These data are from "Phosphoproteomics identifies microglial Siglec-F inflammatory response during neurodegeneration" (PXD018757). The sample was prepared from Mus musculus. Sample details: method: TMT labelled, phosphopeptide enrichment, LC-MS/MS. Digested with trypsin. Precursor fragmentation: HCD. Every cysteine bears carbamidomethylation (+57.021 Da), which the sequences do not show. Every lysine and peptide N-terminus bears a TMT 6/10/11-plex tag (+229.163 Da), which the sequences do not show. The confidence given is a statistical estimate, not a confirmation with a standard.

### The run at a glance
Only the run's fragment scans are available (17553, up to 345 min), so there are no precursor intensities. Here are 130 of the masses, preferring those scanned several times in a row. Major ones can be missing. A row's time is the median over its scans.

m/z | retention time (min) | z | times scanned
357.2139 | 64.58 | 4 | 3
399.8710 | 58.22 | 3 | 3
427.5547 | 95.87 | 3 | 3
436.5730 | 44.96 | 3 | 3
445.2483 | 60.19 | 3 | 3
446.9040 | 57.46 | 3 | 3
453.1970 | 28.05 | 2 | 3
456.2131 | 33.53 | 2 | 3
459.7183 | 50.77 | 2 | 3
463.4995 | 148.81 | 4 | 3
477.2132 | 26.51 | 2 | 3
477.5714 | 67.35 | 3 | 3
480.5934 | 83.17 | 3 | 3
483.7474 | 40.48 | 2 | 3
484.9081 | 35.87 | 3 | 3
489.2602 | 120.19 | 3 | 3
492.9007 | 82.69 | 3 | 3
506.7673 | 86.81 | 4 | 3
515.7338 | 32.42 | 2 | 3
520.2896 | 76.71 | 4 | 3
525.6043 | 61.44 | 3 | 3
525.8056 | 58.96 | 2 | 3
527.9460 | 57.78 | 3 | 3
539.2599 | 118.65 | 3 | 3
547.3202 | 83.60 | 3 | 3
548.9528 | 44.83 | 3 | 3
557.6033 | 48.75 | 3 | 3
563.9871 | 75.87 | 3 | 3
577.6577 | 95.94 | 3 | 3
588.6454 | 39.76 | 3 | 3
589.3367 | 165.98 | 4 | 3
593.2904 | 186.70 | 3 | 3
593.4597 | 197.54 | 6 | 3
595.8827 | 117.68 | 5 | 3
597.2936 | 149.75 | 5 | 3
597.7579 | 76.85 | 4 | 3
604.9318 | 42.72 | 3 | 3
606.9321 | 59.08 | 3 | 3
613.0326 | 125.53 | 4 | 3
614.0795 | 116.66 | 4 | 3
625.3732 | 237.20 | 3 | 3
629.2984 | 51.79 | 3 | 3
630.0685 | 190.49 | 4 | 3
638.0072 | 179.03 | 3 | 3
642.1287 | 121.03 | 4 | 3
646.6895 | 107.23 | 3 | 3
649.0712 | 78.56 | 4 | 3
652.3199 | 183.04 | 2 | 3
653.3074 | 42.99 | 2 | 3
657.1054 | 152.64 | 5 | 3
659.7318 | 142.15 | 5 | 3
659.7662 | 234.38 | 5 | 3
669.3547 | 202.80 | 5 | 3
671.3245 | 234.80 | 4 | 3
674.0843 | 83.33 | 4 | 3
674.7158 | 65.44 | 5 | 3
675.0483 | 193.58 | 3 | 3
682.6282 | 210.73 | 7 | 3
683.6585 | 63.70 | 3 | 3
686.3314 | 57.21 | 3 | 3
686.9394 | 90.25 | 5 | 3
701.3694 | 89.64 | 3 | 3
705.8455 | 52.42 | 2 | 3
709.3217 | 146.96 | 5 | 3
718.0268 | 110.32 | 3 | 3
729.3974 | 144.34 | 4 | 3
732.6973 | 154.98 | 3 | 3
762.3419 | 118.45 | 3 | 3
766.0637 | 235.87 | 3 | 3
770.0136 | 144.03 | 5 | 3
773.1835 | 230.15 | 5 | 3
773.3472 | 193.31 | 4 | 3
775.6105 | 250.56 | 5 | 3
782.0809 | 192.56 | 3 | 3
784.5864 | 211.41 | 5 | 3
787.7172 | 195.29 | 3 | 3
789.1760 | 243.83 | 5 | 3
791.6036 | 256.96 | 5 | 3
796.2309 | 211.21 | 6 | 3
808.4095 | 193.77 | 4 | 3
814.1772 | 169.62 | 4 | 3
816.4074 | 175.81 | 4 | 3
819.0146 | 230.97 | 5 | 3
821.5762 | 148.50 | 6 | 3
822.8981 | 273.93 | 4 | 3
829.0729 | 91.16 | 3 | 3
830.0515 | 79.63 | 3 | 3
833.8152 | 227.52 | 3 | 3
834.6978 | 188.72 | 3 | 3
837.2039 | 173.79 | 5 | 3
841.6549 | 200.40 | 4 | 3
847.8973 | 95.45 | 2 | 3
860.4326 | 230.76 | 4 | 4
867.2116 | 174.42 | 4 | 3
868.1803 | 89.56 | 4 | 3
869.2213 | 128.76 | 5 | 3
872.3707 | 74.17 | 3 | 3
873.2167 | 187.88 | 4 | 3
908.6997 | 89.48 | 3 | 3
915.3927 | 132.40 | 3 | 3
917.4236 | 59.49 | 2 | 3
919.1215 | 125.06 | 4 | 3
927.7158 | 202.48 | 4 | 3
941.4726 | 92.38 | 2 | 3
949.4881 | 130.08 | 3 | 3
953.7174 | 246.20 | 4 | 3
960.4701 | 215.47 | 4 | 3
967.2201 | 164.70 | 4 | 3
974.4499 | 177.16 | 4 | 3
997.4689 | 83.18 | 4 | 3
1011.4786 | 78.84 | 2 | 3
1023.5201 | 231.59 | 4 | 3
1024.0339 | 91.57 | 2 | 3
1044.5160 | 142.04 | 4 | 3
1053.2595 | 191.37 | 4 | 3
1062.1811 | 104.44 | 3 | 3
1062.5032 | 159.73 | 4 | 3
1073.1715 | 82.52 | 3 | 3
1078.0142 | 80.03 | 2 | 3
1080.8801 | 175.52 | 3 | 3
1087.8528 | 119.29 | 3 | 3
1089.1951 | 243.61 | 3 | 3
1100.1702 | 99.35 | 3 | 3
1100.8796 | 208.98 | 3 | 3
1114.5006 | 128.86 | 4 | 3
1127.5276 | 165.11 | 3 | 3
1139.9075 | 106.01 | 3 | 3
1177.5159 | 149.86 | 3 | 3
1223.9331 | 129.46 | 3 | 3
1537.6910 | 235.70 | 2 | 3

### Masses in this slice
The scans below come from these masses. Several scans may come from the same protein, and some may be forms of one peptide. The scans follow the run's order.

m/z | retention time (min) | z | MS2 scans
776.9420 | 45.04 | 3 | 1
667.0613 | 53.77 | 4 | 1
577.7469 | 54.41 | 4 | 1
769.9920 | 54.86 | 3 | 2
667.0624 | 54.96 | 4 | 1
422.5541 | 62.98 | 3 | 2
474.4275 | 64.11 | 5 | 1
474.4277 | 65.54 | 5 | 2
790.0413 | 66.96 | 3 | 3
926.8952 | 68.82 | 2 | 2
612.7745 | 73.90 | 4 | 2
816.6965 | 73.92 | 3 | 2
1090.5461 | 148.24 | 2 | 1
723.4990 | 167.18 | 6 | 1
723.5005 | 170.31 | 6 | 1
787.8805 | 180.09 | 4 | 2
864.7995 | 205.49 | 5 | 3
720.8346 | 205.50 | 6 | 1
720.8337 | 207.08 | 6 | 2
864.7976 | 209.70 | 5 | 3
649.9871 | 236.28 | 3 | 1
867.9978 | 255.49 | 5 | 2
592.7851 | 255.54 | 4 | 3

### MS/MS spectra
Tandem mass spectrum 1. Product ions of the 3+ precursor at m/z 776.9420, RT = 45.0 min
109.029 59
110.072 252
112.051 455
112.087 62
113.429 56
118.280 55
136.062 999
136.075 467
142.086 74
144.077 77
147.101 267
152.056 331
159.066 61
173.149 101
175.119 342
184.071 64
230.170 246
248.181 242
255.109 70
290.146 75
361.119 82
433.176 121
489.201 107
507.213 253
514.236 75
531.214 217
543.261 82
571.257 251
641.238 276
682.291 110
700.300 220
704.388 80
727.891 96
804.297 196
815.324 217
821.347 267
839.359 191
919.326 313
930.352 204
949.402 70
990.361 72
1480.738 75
Fragment annotation:
mz,ion
110.072,Imm-H
112.087,Imm-R-NH3
136.075,Imm-Y
175.119,y1+
230.170,tag ion
290.146,y2+
514.236,y4+
543.261,b3-H3PO4+
571.257,y5+
641.238,b3+
682.291,y6-H2O+
700.300,y6+
804.297,b4+
815.324,y7+
821.347,b5-H3PO4+
919.326,b5+
930.352,y8+
949.402,b7-H3PO4+
990.361,b6+
Likeliest peptide: S[+79.9663]EDYDAGGS[+79.9663]QDDEGSHDR (confidence 0.99)

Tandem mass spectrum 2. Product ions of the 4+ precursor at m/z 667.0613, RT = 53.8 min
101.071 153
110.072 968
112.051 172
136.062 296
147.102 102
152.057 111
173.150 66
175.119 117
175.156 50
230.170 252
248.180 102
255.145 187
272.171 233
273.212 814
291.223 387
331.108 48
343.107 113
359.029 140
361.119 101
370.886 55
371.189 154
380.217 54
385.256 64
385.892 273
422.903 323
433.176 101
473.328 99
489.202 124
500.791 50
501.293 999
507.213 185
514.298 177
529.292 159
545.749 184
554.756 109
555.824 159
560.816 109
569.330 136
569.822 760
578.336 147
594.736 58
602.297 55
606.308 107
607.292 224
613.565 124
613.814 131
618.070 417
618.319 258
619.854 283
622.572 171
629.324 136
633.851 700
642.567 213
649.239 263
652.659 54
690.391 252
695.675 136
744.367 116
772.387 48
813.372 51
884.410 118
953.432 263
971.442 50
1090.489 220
Fragment annotation:
mz,ion
101.071,Imm-Q
110.072,Imm-H
175.119,y1+
230.170,tag ion
255.145,y2-NH3+
272.171,y2+
380.217,b7+++
385.256,y3+
422.903,b8+++
501.293,b6++
514.298,y4+
560.816,b7-H2O++
569.822,b7++
594.736,y10-H3PO4++
629.324,y5+
633.851,b8++
642.567,p-H3PO4++++
690.391,b9++
813.372,y7-H3PO4+
884.410,y8-H3PO4+
Likeliest peptide: KQGGGDHQIHS[+79.9663]AS[+79.9663]DDEIPR (confidence 0.99)

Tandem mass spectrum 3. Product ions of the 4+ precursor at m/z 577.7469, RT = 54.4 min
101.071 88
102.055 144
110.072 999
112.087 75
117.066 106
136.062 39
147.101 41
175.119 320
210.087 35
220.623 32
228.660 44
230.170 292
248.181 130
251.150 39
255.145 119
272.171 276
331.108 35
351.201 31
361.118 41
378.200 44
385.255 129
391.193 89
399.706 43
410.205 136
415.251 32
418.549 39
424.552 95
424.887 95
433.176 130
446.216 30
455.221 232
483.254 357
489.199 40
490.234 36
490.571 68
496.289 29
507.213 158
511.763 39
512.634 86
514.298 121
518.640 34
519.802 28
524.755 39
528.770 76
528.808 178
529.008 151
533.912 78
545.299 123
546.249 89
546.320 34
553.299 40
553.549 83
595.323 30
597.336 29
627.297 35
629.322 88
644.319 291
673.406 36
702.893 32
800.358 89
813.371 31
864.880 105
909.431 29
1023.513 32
Against scan 2, this peptide measures about 357.26 Da lighter. Shared peaks include scan 2's y1+, y2+, y3+, y4+ and y5+. Moved by the same mass, divided by the ion's charge: that scan's b7++ to 391.193 (b6++ here), b8++ to 455.221 (b7++ here), b9++ to 511.763 (b8++ here).
Fragment annotation:
mz,ion
101.071,Imm-Q
102.055,Imm-E
110.072,Imm-H
112.087,Imm-R-NH3
175.119,y1+
230.170,tag ion
251.150,int. IH
255.145,y2-NH3+
272.171,y2+
385.255,y3+
391.193,b6++
415.251,b2+
446.216,b7-H2O++
455.221,b7++
496.289,y4-H2O+
511.763,b8++
514.298,y4+
627.297,b5-NH3+
629.322,y5+
644.319,b5+
813.371,y7-H3PO4+
909.431,b7+
Likeliest peptide: QGGGDHQIHS[+79.9663]AS[+79.9663]DDEIPR (confidence 0.99)

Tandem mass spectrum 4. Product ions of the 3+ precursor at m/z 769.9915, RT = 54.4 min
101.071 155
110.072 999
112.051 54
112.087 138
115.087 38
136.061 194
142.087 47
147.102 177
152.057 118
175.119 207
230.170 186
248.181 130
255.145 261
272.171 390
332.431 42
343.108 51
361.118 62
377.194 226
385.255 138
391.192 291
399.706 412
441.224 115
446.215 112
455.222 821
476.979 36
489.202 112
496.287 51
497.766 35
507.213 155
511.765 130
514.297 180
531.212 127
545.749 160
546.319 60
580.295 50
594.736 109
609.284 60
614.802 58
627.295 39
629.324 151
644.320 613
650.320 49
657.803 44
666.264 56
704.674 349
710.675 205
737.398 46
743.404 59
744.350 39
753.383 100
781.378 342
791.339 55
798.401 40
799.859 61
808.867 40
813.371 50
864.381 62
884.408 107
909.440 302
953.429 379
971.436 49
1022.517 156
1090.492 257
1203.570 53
The same neutral mass as scan 3, in a different charge state and at about the same time. Recurring here: that scan's b7+, b7++, b8++, y1+, y2+, y3+, y4+ and y5+.
Fragment annotation:
mz,ion
101.071,Imm-Q
110.072,Imm-H
112.087,Imm-R-NH3
175.119,y1+
230.170,tag ion
255.145,y2-NH3+
272.171,y2+
385.255,y3+
391.192,b6++
446.215,b7-H2O++
455.222,b7++
496.287,y4-H2O+
511.765,b8++
514.297,y4+
580.295,b9++
594.736,y10-H3PO4++
614.802,b10-H3PO4++
627.295,b5-NH3+
629.324,y5+
644.320,b5+
650.320,b11-H3PO4++
744.350,y6+
753.383,a6+
781.378,b6+
791.339,b13-H3PO4++
813.371,y7-H3PO4+
884.408,y8-H3PO4+
909.440,b7+
1022.517,b8+
Likeliest peptide: QGGGDHQIHS[+79.9663]AS[+79.9663]DDEIPR (confidence 0.99)

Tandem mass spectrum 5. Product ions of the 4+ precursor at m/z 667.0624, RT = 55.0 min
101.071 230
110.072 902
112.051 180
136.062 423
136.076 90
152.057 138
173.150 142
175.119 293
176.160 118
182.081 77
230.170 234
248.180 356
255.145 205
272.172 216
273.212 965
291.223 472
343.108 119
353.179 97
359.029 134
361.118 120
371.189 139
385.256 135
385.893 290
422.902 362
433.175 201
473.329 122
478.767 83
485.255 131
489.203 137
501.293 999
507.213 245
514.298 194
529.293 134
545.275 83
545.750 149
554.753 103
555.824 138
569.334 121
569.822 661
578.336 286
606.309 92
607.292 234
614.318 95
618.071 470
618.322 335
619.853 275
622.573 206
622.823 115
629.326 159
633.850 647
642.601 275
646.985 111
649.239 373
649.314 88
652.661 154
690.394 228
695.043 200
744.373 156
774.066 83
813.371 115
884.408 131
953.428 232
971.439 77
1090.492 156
The same precursor as scan 2. Shared peaks include scan 2's b8++, b8+++, b9++, y1+, y2+, y3+, y4+ and y5+.
Fragment annotation:
mz,ion
101.071,Imm-Q
110.072,Imm-H
175.119,y1+
230.170,tag ion
255.145,y2-NH3+
272.172,y2+
385.256,y3+
422.902,b8+++
501.293,b6++
514.298,y4+
569.822,b7++
629.326,y5+
633.850,b8++
690.394,b9++
813.371,y7-H3PO4+
884.408,y8-H3PO4+
Likeliest peptide: KQGGGDHQIHS[+79.9663]AS[+79.9663]DDEIPR (confidence 0.99)

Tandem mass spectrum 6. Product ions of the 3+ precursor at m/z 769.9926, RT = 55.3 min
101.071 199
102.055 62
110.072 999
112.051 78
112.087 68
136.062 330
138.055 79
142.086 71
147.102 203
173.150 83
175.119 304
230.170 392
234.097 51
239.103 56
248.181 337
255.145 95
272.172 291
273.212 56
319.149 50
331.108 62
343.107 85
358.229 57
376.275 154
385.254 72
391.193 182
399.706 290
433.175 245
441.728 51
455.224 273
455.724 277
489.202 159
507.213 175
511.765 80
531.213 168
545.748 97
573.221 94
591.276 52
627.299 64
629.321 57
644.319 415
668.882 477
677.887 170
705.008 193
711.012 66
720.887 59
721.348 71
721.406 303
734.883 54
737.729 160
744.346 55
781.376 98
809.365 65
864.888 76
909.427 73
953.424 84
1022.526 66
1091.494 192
The same neutral mass as scan 3, in a different charge state. Recurring here: that scan's b6++, b7+, b7++, b8++, y1+, y2+, y3+ and y5+.
Fragment annotation:
mz,ion
101.071,Imm-Q
102.055,Imm-E
110.072,Imm-H
112.087,Imm-R-NH3
175.119,y1+
230.170,tag ion
255.145,y2-NH3+
272.172,y2+
358.229,b1+
385.254,y3+
391.193,b6++
455.224,b7++
455.724,b7++ isotope
511.765,b8++
627.299,b5-NH3+
629.321,y5+
644.319,b5+
744.346,y6+
781.376,b6+
909.427,b7+
1022.526,b8+
Likeliest peptide: QGGGDHQIHS[+79.9663]AS[+79.9663]DDEIPR (confidence 0.99)

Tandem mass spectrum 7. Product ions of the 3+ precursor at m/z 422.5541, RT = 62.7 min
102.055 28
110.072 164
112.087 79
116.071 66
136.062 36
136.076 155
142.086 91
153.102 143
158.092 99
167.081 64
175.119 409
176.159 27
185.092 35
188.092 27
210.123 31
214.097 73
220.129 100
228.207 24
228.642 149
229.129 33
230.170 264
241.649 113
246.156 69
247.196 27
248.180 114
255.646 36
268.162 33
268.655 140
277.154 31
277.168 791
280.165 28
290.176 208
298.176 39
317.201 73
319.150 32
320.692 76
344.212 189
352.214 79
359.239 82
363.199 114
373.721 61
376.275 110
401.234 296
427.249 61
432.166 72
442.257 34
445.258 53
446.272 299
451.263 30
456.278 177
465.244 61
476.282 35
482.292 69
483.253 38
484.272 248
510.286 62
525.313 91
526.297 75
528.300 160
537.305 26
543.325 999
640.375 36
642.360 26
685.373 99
Fragment annotation:
mz,ion
112.087,Imm-R-NH3
158.092,y1-NH3+
175.119,y1+
229.129,y2-NH3+
230.170,tag ion
246.156,y2+
280.165,int. PSL-H2O
298.176,int. PSL
320.692,y6++
344.212,b1+
359.239,y3+
427.249,b2-H2O+
445.258,b2+
446.272,y4+
525.313,y5-H2O+
526.297,y5-NH3+
528.300,b3-H3PO4+
543.325,y5+
640.375,y6+
Likeliest peptide: NTT[+79.9663]PPSLAR (confidence 0.95)

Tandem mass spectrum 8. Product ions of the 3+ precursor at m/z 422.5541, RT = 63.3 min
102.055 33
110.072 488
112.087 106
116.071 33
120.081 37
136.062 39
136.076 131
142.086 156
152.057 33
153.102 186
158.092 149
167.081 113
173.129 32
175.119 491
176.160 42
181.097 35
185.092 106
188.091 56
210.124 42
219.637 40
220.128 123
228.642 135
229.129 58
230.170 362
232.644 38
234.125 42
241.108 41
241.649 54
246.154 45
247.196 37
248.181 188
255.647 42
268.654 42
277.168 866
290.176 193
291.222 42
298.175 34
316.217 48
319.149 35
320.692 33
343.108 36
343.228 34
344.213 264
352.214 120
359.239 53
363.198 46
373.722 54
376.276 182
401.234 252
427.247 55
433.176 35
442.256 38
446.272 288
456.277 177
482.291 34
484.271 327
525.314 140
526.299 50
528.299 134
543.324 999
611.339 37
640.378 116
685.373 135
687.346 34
The same precursor as scan 7. Recurring here: scan 7's b1+, y1+, y2+, y3+, y4+, y5+, y6+ and y6++.
Fragment annotation:
mz,ion
112.087,Imm-R-NH3
158.092,y1-NH3+
175.119,y1+
229.129,y2-NH3+
230.170,tag ion
246.154,y2+
298.175,int. PSL
316.217,a1+
320.692,y6++
344.213,b1+
359.239,y3+
427.247,b2-H2O+
446.272,y4+
525.314,y5-H2O+
526.299,y5-NH3+
528.299,b3-H3PO4+
543.324,y5+
640.378,y6+
Likeliest peptide: NTT[+79.9663]PPSLAR (confidence 0.65) or NT[+79.9663]TPPSLAR (confidence 0.30)
The fragments leave the site open.

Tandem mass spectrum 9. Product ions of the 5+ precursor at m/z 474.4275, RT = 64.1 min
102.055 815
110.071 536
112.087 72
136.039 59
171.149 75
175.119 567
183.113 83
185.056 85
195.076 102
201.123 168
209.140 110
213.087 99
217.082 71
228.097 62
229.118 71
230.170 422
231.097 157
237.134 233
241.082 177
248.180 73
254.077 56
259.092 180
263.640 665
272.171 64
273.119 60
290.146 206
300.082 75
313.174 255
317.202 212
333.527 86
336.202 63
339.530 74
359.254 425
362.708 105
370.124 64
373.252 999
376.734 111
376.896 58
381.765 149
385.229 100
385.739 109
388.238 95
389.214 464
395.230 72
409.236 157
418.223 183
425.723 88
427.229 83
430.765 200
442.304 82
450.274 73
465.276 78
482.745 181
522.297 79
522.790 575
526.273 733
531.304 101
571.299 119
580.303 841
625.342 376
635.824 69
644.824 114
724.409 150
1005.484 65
Fragment annotation:
mz,ion
102.055,Imm-E
110.071,Imm-H
112.087,Imm-R-NH3
175.119,y1+
201.123,int. EV-CO
209.140,int. VH-CO
229.118,int. EV
230.170,tag ion
231.097,int. EE-CO
237.134,int. VH
241.082,int. EE-H2O
259.092,int. EE
263.640,y4++
273.119,y2-NH3+
290.146,y2+
313.174,y5++
317.202,b1+
336.202,int. VVH
362.708,y6++
373.252,b3++
388.238,b2+
389.214,y3+
418.223,y7-H2O++
427.229,y7++
430.765,b4++
465.276,b5-H3PO4++
482.745,y8-H2O++
522.790,b6-H3PO4++
526.273,y4+
580.303,b7-H3PO4++
625.342,y5+
644.824,b8-H3PO4++
724.409,y6+
Likeliest peptide: SAKDS[+79.9663]DDEEEVVHVDR (confidence 0.99)

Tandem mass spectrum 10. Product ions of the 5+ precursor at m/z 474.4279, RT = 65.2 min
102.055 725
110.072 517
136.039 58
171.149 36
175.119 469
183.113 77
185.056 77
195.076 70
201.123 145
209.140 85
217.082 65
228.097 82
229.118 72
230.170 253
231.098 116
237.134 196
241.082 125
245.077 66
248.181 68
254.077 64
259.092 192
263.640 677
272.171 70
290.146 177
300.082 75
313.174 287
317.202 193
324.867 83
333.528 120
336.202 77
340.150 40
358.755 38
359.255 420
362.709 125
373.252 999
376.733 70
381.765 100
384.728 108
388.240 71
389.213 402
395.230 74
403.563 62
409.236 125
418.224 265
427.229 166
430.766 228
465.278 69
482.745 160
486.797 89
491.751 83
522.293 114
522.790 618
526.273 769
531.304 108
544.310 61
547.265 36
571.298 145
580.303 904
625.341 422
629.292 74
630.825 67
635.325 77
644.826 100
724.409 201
Same precursor as scan 9. Recurring here: that scan's y3+, y4+, y4++, y5+, y5++, y6+, y6++ and y7++.
Fragment annotation:
mz,ion
102.055,Imm-E
110.072,Imm-H
175.119,y1+
201.123,int. EV-CO
209.140,int. VH-CO
217.082,int. DE-CO
229.118,int. EV
230.170,tag ion
231.098,int. EE-CO
237.134,int. VH
241.082,int. EE-H2O
245.077,int. DE
259.092,int. EE
263.640,y4++
290.146,y2+
313.174,y5++
317.202,b1+
336.202,int. VVH
362.709,y6++
373.252,b3++
388.240,b2+
389.213,y3+
418.224,y7-H2O++
427.229,y7++
430.766,b4++
465.278,b5-H3PO4++
482.745,y8-H2O++
491.751,y8++
522.790,b6-H3PO4++
526.273,y4+
547.265,y9-H2O++
580.303,b7-H3PO4++
625.341,y5+
629.292,b7++
644.826,b8-H3PO4++
724.409,y6+
Likeliest peptide: SAKDS[+79.9663]DDEEEVVHVDR (confidence 0.99)

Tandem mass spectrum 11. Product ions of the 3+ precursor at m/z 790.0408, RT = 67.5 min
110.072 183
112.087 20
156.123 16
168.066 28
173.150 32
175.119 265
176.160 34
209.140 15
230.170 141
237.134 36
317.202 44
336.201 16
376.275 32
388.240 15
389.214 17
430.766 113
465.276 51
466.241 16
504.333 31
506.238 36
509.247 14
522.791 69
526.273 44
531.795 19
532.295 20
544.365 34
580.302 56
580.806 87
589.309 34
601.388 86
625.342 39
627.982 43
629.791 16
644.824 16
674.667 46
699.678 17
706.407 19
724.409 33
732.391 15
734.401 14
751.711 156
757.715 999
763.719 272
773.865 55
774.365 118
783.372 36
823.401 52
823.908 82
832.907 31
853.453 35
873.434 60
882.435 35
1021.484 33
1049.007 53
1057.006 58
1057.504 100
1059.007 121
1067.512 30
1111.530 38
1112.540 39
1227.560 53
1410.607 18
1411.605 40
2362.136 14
Same neutral mass as scan 9, in a different charge state, but 3 min later. Recurring here: that scan's b1+, b2+, b4++, y1+, y3+, y4+, y5+ and y6+.
Fragment annotation:
mz,ion
110.072,Imm-H
112.087,Imm-R-NH3
175.119,y1+
230.170,tag ion
317.202,b1+
336.201,int. VVH
388.240,b2+
389.214,y3+
430.766,b4++
465.276,b5-H3PO4++
509.247,y4-NH3+
522.791,b6-H3PO4++
526.273,y4+
580.302,b7-H3PO4++
625.342,y5+
644.824,b8-H3PO4++
724.409,y6+
773.865,b10-H3PO4++
823.401,b11-H3PO4++
823.908,b11-H3PO4++ isotope
853.453,y7+
1111.530,y9+
1112.540,y9+ isotope
1410.607,y12-H3PO4+
Likeliest peptide: SAKDS[+79.9663]DDEEEVVHVDR (confidence 0.99)

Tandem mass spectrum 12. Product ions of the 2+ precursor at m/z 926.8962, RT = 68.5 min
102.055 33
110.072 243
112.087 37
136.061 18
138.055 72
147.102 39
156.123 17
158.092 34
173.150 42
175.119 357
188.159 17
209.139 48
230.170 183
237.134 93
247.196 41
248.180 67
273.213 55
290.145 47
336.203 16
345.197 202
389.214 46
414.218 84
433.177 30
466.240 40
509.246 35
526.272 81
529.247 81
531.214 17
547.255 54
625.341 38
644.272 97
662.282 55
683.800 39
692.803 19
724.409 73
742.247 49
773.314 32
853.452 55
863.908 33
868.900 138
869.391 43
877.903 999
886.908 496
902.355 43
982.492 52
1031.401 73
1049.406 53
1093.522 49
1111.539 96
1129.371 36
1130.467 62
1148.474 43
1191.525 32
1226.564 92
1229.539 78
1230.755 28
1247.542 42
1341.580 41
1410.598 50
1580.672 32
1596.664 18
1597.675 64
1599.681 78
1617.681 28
Against scan 11, the neutral mass is about 515.32 Da lighter. The peaks in common include scan 11's y1+, y3+, y4+, y5+, y6+, y7+ and y9+.
Fragment annotation:
mz,ion
102.055,Imm-E
110.072,Imm-H
112.087,Imm-R-NH3
158.092,y1-NH3+
175.119,y1+
209.139,int. VH-CO
230.170,tag ion
237.134,int. VH
290.145,y2+
336.203,int. VVH
345.197,b1+
389.214,y3+
414.218,b2-H3PO4+
509.246,y4-NH3+
526.272,y4+
529.247,b3-H3PO4+
625.341,y5+
644.272,b4-H3PO4+
683.800,b10-H3PO4++
724.409,y6+
742.247,b4+
773.314,b5-H3PO4+
853.452,y7+
877.903,p-H3PO4++
902.355,b6-H3PO4+
982.492,y8+
1031.401,b7-H3PO4+
1093.522,y9-H2O+
1111.539,y9+
1129.371,b7+
1130.467,b8-H3PO4+
1226.564,y10+
1229.539,b9-H3PO4+
1341.580,y11+
Likeliest peptide: DS[+79.9663]DDEEEVVHVDR (confidence 0.99)

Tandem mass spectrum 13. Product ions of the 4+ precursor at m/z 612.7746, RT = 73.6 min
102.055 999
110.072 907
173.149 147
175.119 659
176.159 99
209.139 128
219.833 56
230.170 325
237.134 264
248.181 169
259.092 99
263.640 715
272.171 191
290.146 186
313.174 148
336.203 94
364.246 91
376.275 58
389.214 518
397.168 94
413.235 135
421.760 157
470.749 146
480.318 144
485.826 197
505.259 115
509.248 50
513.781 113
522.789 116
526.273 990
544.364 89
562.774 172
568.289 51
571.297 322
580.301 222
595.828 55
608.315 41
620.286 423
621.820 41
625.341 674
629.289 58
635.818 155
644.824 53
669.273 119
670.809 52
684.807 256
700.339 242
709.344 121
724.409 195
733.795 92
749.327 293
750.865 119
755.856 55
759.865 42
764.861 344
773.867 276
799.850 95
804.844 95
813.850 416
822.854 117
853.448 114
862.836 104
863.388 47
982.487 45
Against scan 10, this peptide measures about 79.97 Da heavier. Shared peaks include that scan's y1+, y2+, y3+, y4+, y4++, y5+, y5++ and y6+. Moved by the same mass, divided by the ion's charge: that scan's b1+ to 397.168, b3++ to 413.235, b4++ to 470.749, b7++ to 669.273.
Fragment annotation:
mz,ion
102.055,Imm-E
110.072,Imm-H
175.119,y1+
209.139,int. VH-CO
230.170,tag ion
237.134,int. VH
259.092,int. EE
263.640,y4++
290.146,y2+
313.174,y5++
336.203,int. VVH
364.246,b3-H3PO4++
389.214,y3+
397.168,b1+
413.235,b3++
421.760,b4-H3PO4++
470.749,b4++
505.259,b5-H3PO4++
509.248,y4-NH3+
526.273,y4+
562.774,b6-H3PO4++
608.315,y5-NH3+
620.286,b7-H3PO4++
625.341,y5+
669.273,b7++
684.807,b8-H3PO4++
724.409,y6+
733.795,b8++
749.327,b9-H3PO4++
813.850,b10-H3PO4++
853.448,y7+
862.836,b10++
863.388,b11-H3PO4++
982.487,y8+
Likeliest peptide: S[+79.9663]AKDS[+79.9663]DDEEEVVHVDR (confidence 0.99)

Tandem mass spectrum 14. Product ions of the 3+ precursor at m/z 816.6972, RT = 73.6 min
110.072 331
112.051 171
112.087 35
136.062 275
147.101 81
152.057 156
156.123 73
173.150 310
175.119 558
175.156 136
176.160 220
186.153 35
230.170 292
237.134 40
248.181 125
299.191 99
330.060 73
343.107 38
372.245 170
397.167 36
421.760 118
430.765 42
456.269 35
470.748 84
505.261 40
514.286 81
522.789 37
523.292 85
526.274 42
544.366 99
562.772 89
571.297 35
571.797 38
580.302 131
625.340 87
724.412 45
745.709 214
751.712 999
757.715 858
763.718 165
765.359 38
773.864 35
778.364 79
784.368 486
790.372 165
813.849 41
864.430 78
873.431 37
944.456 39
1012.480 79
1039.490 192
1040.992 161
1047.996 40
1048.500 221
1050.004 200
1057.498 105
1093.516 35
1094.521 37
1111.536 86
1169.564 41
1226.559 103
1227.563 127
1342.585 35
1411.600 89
Same neutral mass as scan 13, at another charge and at about the same time. Recurring here: that scan's b1+, b4++, y1+, y4+, y5+ and y6+.
Fragment annotation:
mz,ion
110.072,Imm-H
112.087,Imm-R-NH3
175.119,y1+
230.170,tag ion
397.167,b1+
421.760,b4-H3PO4++
470.748,b4++
505.261,b5-H3PO4++
526.274,y4+
562.772,b6-H3PO4++
625.340,y5+
724.412,y6+
813.849,b10-H3PO4++
1093.516,y9-H2O+
1094.521,y9-NH3+
1111.536,y9+
1226.559,y10+
1227.563,y10+ isotope
Likeliest peptide: S[+79.9663]AKDS[+79.9663]DDEEEVVHVDR (confidence 0.99)

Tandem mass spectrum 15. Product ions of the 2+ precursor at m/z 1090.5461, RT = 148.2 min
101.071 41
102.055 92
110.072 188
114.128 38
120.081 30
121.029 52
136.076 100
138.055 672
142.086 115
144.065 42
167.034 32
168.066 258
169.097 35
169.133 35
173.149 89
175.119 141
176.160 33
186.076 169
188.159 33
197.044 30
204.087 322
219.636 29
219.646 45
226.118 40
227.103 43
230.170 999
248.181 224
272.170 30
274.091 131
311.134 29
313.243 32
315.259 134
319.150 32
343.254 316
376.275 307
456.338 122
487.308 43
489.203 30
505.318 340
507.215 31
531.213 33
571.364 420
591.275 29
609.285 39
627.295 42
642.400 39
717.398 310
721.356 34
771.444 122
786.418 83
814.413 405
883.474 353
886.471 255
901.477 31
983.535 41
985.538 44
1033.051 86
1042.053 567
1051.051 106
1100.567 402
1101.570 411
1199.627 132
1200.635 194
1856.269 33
Fragment annotation:
mz,ion
102.055,Imm-E
230.170,tag ion
315.259,a1+
343.254,b1+
376.275,y1+
456.338,b2+
487.308,y2-H2O+
505.318,y2+
571.364,b3+
642.400,b4+
717.398,y4+
771.444,b5+
786.418,y5-H3PO4+
883.474,y6-H3PO4+
886.471,b6+
985.538,b7+
1100.567,b8+
1101.570,b8+ isotope
1199.627,b9+
1200.635,b9+ isotope
Likeliest peptide: LLDAEDVDVPS[+79.9663]PDEK (confidence 0.99)

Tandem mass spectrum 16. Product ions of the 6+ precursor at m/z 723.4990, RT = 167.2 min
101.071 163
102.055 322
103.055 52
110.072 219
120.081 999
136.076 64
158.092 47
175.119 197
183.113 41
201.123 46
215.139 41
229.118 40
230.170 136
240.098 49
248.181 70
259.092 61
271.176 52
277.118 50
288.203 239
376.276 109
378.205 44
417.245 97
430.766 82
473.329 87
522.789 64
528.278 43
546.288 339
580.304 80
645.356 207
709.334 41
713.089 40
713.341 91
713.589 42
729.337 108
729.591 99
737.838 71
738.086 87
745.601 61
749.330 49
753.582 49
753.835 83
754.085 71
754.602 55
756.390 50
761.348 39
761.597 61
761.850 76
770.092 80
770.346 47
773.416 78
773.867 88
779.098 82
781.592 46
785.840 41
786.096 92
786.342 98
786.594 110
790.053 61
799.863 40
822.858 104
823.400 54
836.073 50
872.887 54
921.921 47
Fragment annotation:
mz,ion
101.071,Imm-Q
102.055,Imm-E
110.072,Imm-H
120.081,Imm-F
158.092,y1-NH3+
175.119,y1+
201.123,int. EV-CO
229.118,int. EV
230.170,tag ion
259.092,int. EE
271.176,y2-NH3+
277.118,int. EF
288.203,y2+
378.205,y6-H2O++
417.245,y3+
430.766,b4++
522.789,b6-H3PO4++
528.278,y4-H2O+
546.288,y4+
580.304,b7-H3PO4++
645.356,y5+
749.330,b9-H2O++
756.390,y6-NH3+
773.416,y6+
773.867,b10-H3PO4++
785.840,y12-NH3++
822.858,b10++
823.400,b11-H3PO4++
921.921,b12++
Likeliest peptide: SAKDS[+79.9663]DDEEEVVHVDRDHFM[+15.9949]DEFFEQVEEIR (confidence 0.70) or S[+79.9663]AKDSDDEEEVVHVDRDHFM[+15.9949]DEFFEQVEEIR (confidence 0.15)
The fragments leave the site open.

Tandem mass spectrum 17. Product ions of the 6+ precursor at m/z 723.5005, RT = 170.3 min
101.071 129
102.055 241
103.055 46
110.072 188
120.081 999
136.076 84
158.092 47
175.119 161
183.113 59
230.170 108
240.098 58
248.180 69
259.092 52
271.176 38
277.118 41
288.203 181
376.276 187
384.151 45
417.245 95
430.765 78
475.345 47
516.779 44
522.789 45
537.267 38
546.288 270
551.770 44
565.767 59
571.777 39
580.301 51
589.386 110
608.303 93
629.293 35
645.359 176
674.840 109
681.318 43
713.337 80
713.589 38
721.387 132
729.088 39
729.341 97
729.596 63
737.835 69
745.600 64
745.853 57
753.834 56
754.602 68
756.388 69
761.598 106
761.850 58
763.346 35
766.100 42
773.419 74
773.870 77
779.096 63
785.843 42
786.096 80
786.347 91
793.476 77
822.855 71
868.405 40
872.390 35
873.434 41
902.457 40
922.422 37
Relative to scan 10, this peptide measures about 1967.86 Da heavier. Recurring here: scan 10's b4++, b7++ and y1+.
Fragment annotation:
mz,ion
101.071,Imm-Q
102.055,Imm-E
110.072,Imm-H
120.081,Imm-F
158.092,y1-NH3+
175.119,y1+
230.170,tag ion
259.092,int. EE
271.176,y2-NH3+
277.118,int. EF
288.203,y2+
417.245,y3+
430.765,b4++
522.789,b6-H3PO4++
546.288,y4+
571.777,b6++
580.301,b7-H3PO4++
629.293,b7++
645.359,y5+
756.388,y6-NH3+
773.419,y6+
773.870,b10-H3PO4++
785.843,y12-NH3++
786.347,y18+++
822.855,b10++
872.390,b11++
902.457,y7+
Likeliest peptide: SAKDS[+79.9663]DDEEEVVHVDRDHFM[+15.9949]DEFFEQVEEIR (confidence 0.75) or S[+79.9663]AKDSDDEEEVVHVDRDHFM[+15.9949]DEFFEQVEEIR (confidence 0.15)
The fragments leave the site open.

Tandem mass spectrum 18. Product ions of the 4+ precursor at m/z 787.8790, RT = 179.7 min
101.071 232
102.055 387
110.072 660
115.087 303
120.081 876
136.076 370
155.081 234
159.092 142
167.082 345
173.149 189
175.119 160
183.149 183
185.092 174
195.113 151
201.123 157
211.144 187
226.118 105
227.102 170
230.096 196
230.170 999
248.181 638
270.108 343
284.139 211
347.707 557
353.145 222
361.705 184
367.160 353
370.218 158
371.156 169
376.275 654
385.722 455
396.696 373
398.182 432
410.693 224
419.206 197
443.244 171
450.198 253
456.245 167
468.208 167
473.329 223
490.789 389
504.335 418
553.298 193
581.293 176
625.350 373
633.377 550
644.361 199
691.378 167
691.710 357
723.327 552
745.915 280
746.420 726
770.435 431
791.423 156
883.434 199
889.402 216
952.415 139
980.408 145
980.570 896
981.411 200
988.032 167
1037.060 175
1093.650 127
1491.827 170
Fragment annotation:
mz,ion
101.071,Imm-Q
102.055,Imm-E
110.072,Imm-H
159.092,Imm-W
230.170,tag ion
270.108,int. PGD
367.160,int. PPGD
371.156,int. PGDT
376.275,y1+
385.722,y4++
398.182,int. PWN
443.244,b3-H3PO4+
468.208,int. PPGDT
490.789,y6++
504.335,y2+
581.293,int. PPGDTL
633.377,y3+
723.327,b5-H3PO4+
745.915,y10++
770.435,y4+
980.408,b7-H3PO4+
980.570,y6+
1093.650,y7+
Likeliest peptide: SGS[+79.9663]LS[+79.9663]PCPPGDTLPWNLPLHEQK (confidence 0.80) or S[+79.9663]GSLS[+79.9663]PCPPGDTLPWNLPLHEQK (confidence 0.10)
The fragments leave the site open.

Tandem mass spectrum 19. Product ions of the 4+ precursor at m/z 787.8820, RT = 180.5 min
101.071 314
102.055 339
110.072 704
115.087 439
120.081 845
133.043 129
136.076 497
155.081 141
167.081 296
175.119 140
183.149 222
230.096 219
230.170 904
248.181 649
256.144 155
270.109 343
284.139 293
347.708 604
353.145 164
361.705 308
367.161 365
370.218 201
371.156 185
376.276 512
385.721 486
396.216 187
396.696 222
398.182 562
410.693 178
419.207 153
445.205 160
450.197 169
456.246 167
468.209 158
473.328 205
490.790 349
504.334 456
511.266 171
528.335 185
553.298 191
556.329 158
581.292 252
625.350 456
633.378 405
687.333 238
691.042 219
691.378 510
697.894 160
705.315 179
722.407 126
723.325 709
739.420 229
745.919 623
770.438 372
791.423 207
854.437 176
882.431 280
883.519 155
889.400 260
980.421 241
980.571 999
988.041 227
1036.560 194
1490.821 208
Fragment annotation:
mz,ion
101.071,Imm-Q
102.055,Imm-E
110.072,Imm-H
133.043,Imm-C(cam)
230.170,tag ion
270.109,int. PGD
367.161,int. PPGD
371.156,int. PGDT
376.276,y1+
385.721,y4++
398.182,int. PWN
468.209,int. PPGDT
490.790,y6++
504.334,y2+
511.266,int. LPWN
556.329,b4-H3PO4+
581.292,int. PPGDTL
633.378,y3+
691.042,y16+++
691.378,y16+++ isotope
723.325,b5-H3PO4+
745.919,y10++
770.438,y4+
883.519,y5+
980.571,y6+
1490.821,y10+
Likeliest peptide: SGS[+79.9663]LS[+79.9663]PCPPGDTLPWNLPLHEQK (confidence 0.75) or S[+79.9663]GSLS[+79.9663]PCPPGDTLPWNLPLHEQK (confidence 0.10)
The fragments leave the site open.

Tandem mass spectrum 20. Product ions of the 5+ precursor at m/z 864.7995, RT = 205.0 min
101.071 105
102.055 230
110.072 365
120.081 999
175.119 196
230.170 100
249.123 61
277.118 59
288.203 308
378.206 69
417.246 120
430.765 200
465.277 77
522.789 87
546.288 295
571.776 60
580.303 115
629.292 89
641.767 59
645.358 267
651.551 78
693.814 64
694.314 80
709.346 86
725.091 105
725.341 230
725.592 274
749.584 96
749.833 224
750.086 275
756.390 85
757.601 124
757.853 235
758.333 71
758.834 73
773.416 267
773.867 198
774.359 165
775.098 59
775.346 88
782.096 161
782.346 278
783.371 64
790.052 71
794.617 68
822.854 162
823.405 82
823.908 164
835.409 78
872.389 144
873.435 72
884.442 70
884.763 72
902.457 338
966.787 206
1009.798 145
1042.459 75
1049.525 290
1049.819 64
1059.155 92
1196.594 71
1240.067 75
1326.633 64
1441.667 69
Against scan 10, the neutral mass is about 1951.86 Da heavier. Recurring here: scan 10's b4++, b7++ and y1+.
Fragment annotation:
mz,ion
101.071,Imm-Q
102.055,Imm-E
110.072,Imm-H
120.081,Imm-F
175.119,y1+
230.170,tag ion
249.123,int. EF-CO
277.118,int. EF
288.203,y2+
378.206,y6-H2O++
417.246,y3+
430.765,b4++
465.277,b5-H3PO4++
522.789,b6-H3PO4++
546.288,y4+
571.776,b6++
580.303,b7-H3PO4++
629.292,b7++
645.358,y5+
693.814,b8++
694.314,b8++ isotope
709.346,b9-H3PO4++
756.390,y6-NH3+
758.333,b9++
758.834,b9++ isotope
773.416,y6+
773.867,b10-H3PO4++
822.854,b10++
823.405,b11-H3PO4++
872.389,b11++
884.442,y7-H2O+
902.457,y7+
1049.525,y8+
1196.594,y9+
Likeliest peptide: SAKDS[+79.9663]DDEEEVVHVDRDHFMDEFFEQVEEIR (confidence 0.80) or S[+79.9663]AKDSDDEEEVVHVDRDHFMDEFFEQVEEIR (confidence 0.15)
The fragments leave the site open.

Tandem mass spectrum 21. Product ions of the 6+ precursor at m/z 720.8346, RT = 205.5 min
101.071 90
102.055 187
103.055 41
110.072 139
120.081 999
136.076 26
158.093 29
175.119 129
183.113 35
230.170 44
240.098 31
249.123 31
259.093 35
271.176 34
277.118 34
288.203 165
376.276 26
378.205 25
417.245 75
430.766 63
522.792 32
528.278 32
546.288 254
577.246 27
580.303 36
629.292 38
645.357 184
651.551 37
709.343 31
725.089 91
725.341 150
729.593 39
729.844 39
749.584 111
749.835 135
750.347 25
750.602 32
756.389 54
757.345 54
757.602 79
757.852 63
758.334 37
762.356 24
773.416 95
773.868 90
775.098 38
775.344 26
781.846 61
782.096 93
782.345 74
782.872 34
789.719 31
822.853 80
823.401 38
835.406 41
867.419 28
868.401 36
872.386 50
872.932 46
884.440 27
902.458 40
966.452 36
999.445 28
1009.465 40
Compared with scan 10, the neutral mass is about 1951.86 Da heavier. The peaks in common include scan 10's b4++, b7++ and y1+.
Fragment annotation:
mz,ion
101.071,Imm-Q
102.055,Imm-E
110.072,Imm-H
120.081,Imm-F
158.093,y1-NH3+
175.119,y1+
230.170,tag ion
249.123,int. EF-CO
259.093,int. EE
271.176,y2-NH3+
277.118,int. EF
288.203,y2+
378.205,y6-H2O++
417.245,y3+
430.766,b4++
522.792,b6-H3PO4++
528.278,y4-H2O+
546.288,y4+
580.303,b7-H3PO4++
629.292,b7++
645.357,y5+
709.343,b9-H3PO4++
756.389,y6-NH3+
758.334,b9++
773.416,y6+
773.868,b10-H3PO4++
822.853,b10++
823.401,b11-H3PO4++
872.386,b11++
872.932,b12-H3PO4++
884.440,y7-H2O+
902.458,y7+
Likeliest peptide: SAKDS[+79.9663]DDEEEVVHVDRDHFMDEFFEQVEEIR (confidence 0.80) or S[+79.9663]AKDSDDEEEVVHVDRDHFMDEFFEQVEEIR (confidence 0.10)
The fragments leave the site open.

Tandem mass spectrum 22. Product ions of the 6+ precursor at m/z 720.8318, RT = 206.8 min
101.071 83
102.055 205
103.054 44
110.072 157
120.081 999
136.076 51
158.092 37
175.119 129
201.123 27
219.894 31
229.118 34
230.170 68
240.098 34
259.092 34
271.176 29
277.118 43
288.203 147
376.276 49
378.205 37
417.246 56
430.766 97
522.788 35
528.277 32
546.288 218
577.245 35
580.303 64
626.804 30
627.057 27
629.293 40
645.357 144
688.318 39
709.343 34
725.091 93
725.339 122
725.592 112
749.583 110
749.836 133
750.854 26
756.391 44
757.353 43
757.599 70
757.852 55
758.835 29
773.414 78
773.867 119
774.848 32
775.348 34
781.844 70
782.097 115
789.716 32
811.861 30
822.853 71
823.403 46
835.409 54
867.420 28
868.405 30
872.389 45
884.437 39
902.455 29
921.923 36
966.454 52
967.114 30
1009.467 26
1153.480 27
Relative to scan 10, this peptide measures about 1951.84 Da heavier. Shared peaks include that scan's b4++, b7++ and y1+.
Fragment annotation:
mz,ion
101.071,Imm-Q
102.055,Imm-E
110.072,Imm-H
120.081,Imm-F
158.092,y1-NH3+
175.119,y1+
201.123,int. EV-CO
229.118,int. EV
230.170,tag ion
259.092,int. EE
271.176,y2-NH3+
277.118,int. EF
288.203,y2+
378.205,y6-H2O++
417.246,y3+
430.766,b4++
522.788,b6-H3PO4++
528.277,y4-H2O+
546.288,y4+
580.303,b7-H3PO4++
629.293,b7++
645.357,y5+
709.343,b9-H3PO4++
756.391,y6-NH3+
773.414,y6+
773.867,b10-H3PO4++
822.853,b10++
823.403,b11-H3PO4++
872.389,b11++
902.455,y7+
921.923,b12++
Likeliest peptide: SAKDS[+79.9663]DDEEEVVHVDRDHFMDEFFEQVEEIR (confidence 0.80) or S[+79.9663]AKDSDDEEEVVHVDRDHFMDEFFEQVEEIR (confidence 0.10)
The fragments leave the site open.

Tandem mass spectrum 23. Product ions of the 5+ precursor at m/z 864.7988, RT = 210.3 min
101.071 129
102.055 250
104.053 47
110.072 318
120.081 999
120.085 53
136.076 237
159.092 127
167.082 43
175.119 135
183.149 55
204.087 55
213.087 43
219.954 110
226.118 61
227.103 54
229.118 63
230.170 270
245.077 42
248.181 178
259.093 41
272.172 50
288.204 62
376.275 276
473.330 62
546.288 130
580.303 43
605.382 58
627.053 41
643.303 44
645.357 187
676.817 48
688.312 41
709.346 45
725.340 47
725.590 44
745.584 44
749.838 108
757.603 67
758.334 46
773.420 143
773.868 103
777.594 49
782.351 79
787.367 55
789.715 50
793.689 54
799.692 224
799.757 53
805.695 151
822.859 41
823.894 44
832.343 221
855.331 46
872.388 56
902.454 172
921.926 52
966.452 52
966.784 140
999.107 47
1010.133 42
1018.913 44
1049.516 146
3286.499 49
Fragment annotation:
mz,ion
101.071,Imm-Q
102.055,Imm-E
104.053,Imm-M
110.072,Imm-H
120.081,Imm-F
175.119,y1+
229.118,int. EV
230.170,tag ion
245.077,int. DE
259.093,int. EE
288.204,y2+
546.288,y4+
580.303,b7-H3PO4++
645.357,y5+
709.346,b9-H3PO4++
758.334,b9++
773.420,y6+
773.868,b10-H3PO4++
822.859,b10++
872.388,b11++
902.454,y7+
921.926,b12++
999.107,b21+++
1049.516,y8+
Likeliest peptide: S[+79.9663]AKDSDDEEEVVHVDRDHFMDEFFEQVEEIR (confidence 0.50) or SAKDS[+79.9663]DDEEEVVHVDRDHFMDEFFEQVEEIR (confidence 0.40)
The fragments leave the site open.

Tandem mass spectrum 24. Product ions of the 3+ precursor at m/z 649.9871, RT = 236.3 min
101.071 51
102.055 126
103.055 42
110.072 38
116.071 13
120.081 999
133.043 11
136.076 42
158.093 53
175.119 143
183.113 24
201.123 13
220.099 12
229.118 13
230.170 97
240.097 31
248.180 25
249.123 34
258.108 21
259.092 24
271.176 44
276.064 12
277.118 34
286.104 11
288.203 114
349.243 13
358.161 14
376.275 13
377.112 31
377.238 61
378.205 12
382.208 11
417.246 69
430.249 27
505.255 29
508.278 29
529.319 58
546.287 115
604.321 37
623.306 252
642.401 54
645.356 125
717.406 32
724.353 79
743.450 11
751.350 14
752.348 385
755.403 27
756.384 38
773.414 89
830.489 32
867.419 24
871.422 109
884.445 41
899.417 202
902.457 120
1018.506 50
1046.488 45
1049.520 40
Fragment annotation:
mz,ion
101.071,Imm-Q
102.055,Imm-E
120.081,Imm-F
158.093,y1-NH3+
175.119,y1+
201.123,int. VE-CO
229.118,int. VE
230.170,tag ion
240.097,int. EQ-H2O
249.123,int. EF-CO
258.108,int. EQ
259.092,int. EE
271.176,y2-NH3+
277.118,int. EF
288.203,y2+
349.243,a1+
358.161,int. VEE
377.238,b1+
378.205,y6-H2O++
417.246,y3+
508.278,b2+
546.287,y4+
623.306,b3+
645.356,y5+
724.353,a4+
752.348,b4+
755.403,y6-H2O+
756.384,y6-NH3+
773.414,y6+
871.422,a5+
884.445,y7-H2O+
899.417,b5+
902.457,y7+
1046.488,b6+
1049.520,y8+
Likeliest peptide: FMDEFFEQVEEIR (confidence 0.99)

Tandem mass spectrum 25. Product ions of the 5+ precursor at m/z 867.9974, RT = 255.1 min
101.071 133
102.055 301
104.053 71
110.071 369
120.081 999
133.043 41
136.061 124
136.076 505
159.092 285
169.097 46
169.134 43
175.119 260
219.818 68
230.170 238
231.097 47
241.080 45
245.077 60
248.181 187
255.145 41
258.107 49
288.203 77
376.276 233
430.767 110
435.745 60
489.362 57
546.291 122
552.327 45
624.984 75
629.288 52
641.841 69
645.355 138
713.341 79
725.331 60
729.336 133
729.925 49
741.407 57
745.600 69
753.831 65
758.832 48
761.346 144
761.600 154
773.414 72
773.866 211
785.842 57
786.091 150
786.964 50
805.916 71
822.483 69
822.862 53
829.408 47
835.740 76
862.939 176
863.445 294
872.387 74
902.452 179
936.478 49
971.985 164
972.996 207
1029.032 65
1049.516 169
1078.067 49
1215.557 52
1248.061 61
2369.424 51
Compared with scan 10, the neutral mass is about 1967.85 Da heavier. Shared peaks include scan 10's b4++, b7++ and y1+.
Fragment annotation:
mz,ion
101.071,Imm-Q
102.055,Imm-E
104.053,Imm-M
110.071,Imm-H
120.081,Imm-F
175.119,y1+
230.170,tag ion
288.203,y2+
430.767,b4++
546.291,y4+
629.288,b7++
645.355,y5+
773.414,y6+
773.866,b10-H3PO4++
785.842,y12-NH3++
822.862,b10++
872.387,b11++
902.452,y7+
1049.516,y8+
Likeliest peptide: SAKDS[+79.9663]DDEEEVVHVDRDHFM[+15.9949]DEFFEQVEEIR (confidence 0.75) or S[+79.9663]AKDSDDEEEVVHVDRDHFM[+15.9949]DEFFEQVEEIR (confidence 0.15)
The fragments leave the site open.

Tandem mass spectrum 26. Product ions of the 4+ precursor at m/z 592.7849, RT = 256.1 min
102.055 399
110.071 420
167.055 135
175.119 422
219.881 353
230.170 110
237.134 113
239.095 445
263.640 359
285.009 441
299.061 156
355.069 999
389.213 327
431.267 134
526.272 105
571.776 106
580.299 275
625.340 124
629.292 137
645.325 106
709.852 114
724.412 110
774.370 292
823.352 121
Fragment annotation:
mz,ion
102.055,Imm-E
110.071,Imm-H
175.119,y1+
230.170,tag ion
263.640,y4++
389.213,y3+
526.272,y4+
571.776,b6++
580.299,b7-H3PO4++
625.340,y5+
629.292,b7++
724.412,y6+
Likeliest peptide: SAKDS[+79.9663]DDEEEVVHVDR (confidence 0.45) or S[+79.9663]AKDSDDEEEVVHVDR (confidence 0.45)
The fragments leave the site open.

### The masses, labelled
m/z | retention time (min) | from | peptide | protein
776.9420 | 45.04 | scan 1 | S[+79.9663]EDYDAGGS[+79.9663]QDDEGSHDR | Btbd8
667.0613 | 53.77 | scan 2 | KQGGGDHQIHS[+79.9663]AS[+79.9663]DDEIPR | Btbd8
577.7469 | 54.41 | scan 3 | QGGGDHQIHS[+79.9663]AS[+79.9663]DDEIPR | Btbd8
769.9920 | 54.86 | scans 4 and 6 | QGGGDHQIHS[+79.9663]AS[+79.9663]DDEIPR | Btbd8
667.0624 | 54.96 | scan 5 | KQGGGDHQIHS[+79.9663]AS[+79.9663]DDEIPR | Btbd8
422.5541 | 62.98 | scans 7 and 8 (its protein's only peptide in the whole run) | NTT[+79.9663]PPSLAR | Zc2hc1a (rests on one peptide)
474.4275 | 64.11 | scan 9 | SAKDS[+79.9663]DDEEEVVHVDR | Stx1b
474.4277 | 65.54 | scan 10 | SAKDS[+79.9663]DDEEEVVHVDR | Stx1b
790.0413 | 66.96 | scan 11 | SAKDS[+79.9663]DDEEEVVHVDR | Stx1b
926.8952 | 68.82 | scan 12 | DS[+79.9663]DDEEEVVHVDR | Stx1b
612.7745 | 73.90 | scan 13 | S[+79.9663]AKDS[+79.9663]DDEEEVVHVDR | Stx1b
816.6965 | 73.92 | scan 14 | S[+79.9663]AKDS[+79.9663]DDEEEVVHVDR | Stx1b
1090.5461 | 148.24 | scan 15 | LLDAEDVDVPS[+79.9663]PDEK | Macf1
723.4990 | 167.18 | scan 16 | SAKDS[+79.9663]DDEEEVVHVDRDHFM[+15.9949]DEFFEQVEEIR (site uncertain) | Stx1b
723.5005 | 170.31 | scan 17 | SAKDS[+79.9663]DDEEEVVHVDRDHFM[+15.9949]DEFFEQVEEIR (site uncertain) | Stx1b
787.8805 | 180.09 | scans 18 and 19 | SGS[+79.9663]LS[+79.9663]PCPPGDTLPWNLPLHEQK (site uncertain) | Macf1
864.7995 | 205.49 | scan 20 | SAKDS[+79.9663]DDEEEVVHVDRDHFMDEFFEQVEEIR (site uncertain) | Stx1b
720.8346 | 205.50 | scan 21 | SAKDS[+79.9663]DDEEEVVHVDRDHFMDEFFEQVEEIR (site uncertain) | Stx1b
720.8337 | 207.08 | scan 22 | SAKDS[+79.9663]DDEEEVVHVDRDHFMDEFFEQVEEIR (site uncertain) | Stx1b
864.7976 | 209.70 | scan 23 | S[+79.9663]AKDSDDEEEVVHVDRDHFMDEFFEQVEEIR (site uncertain) | Stx1b
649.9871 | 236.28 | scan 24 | FMDEFFEQVEEIR | Stx1b (or a close relative)
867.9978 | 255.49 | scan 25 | SAKDS[+79.9663]DDEEEVVHVDRDHFM[+15.9949]DEFFEQVEEIR (site uncertain) | Stx1b
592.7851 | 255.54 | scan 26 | SAKDS[+79.9663]DDEEEVVHVDR (site uncertain) | Stx1b

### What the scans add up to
- Scans 1, 2, 3, 4, 5 and 6: 3 peptides of BTB/POZ domain-containing protein 8 (Btbd8, D3YUB6). These scans cover residues 1226-1243 and 1285-1303 of its 1751 residues.
- Scans 9, 10, 11, 12, 13, 14, 16, 17, 20, 21, 22, 23, 24, 25 and 26: 4 peptides of Syntaxin-1B (Stx1b, P61264). These scans cover residues 10-40 of its 288 residues. 1 of the peptides could also come from a close relative.
- Scans 15, 18 and 19: 2 peptides of Microtubule-actin cross-linking factor 1, isoforms 1/2/3/4 (Macf1, Q9QXZ0). These scans cover residues 31-53 and 270-284 of its 7354 residues.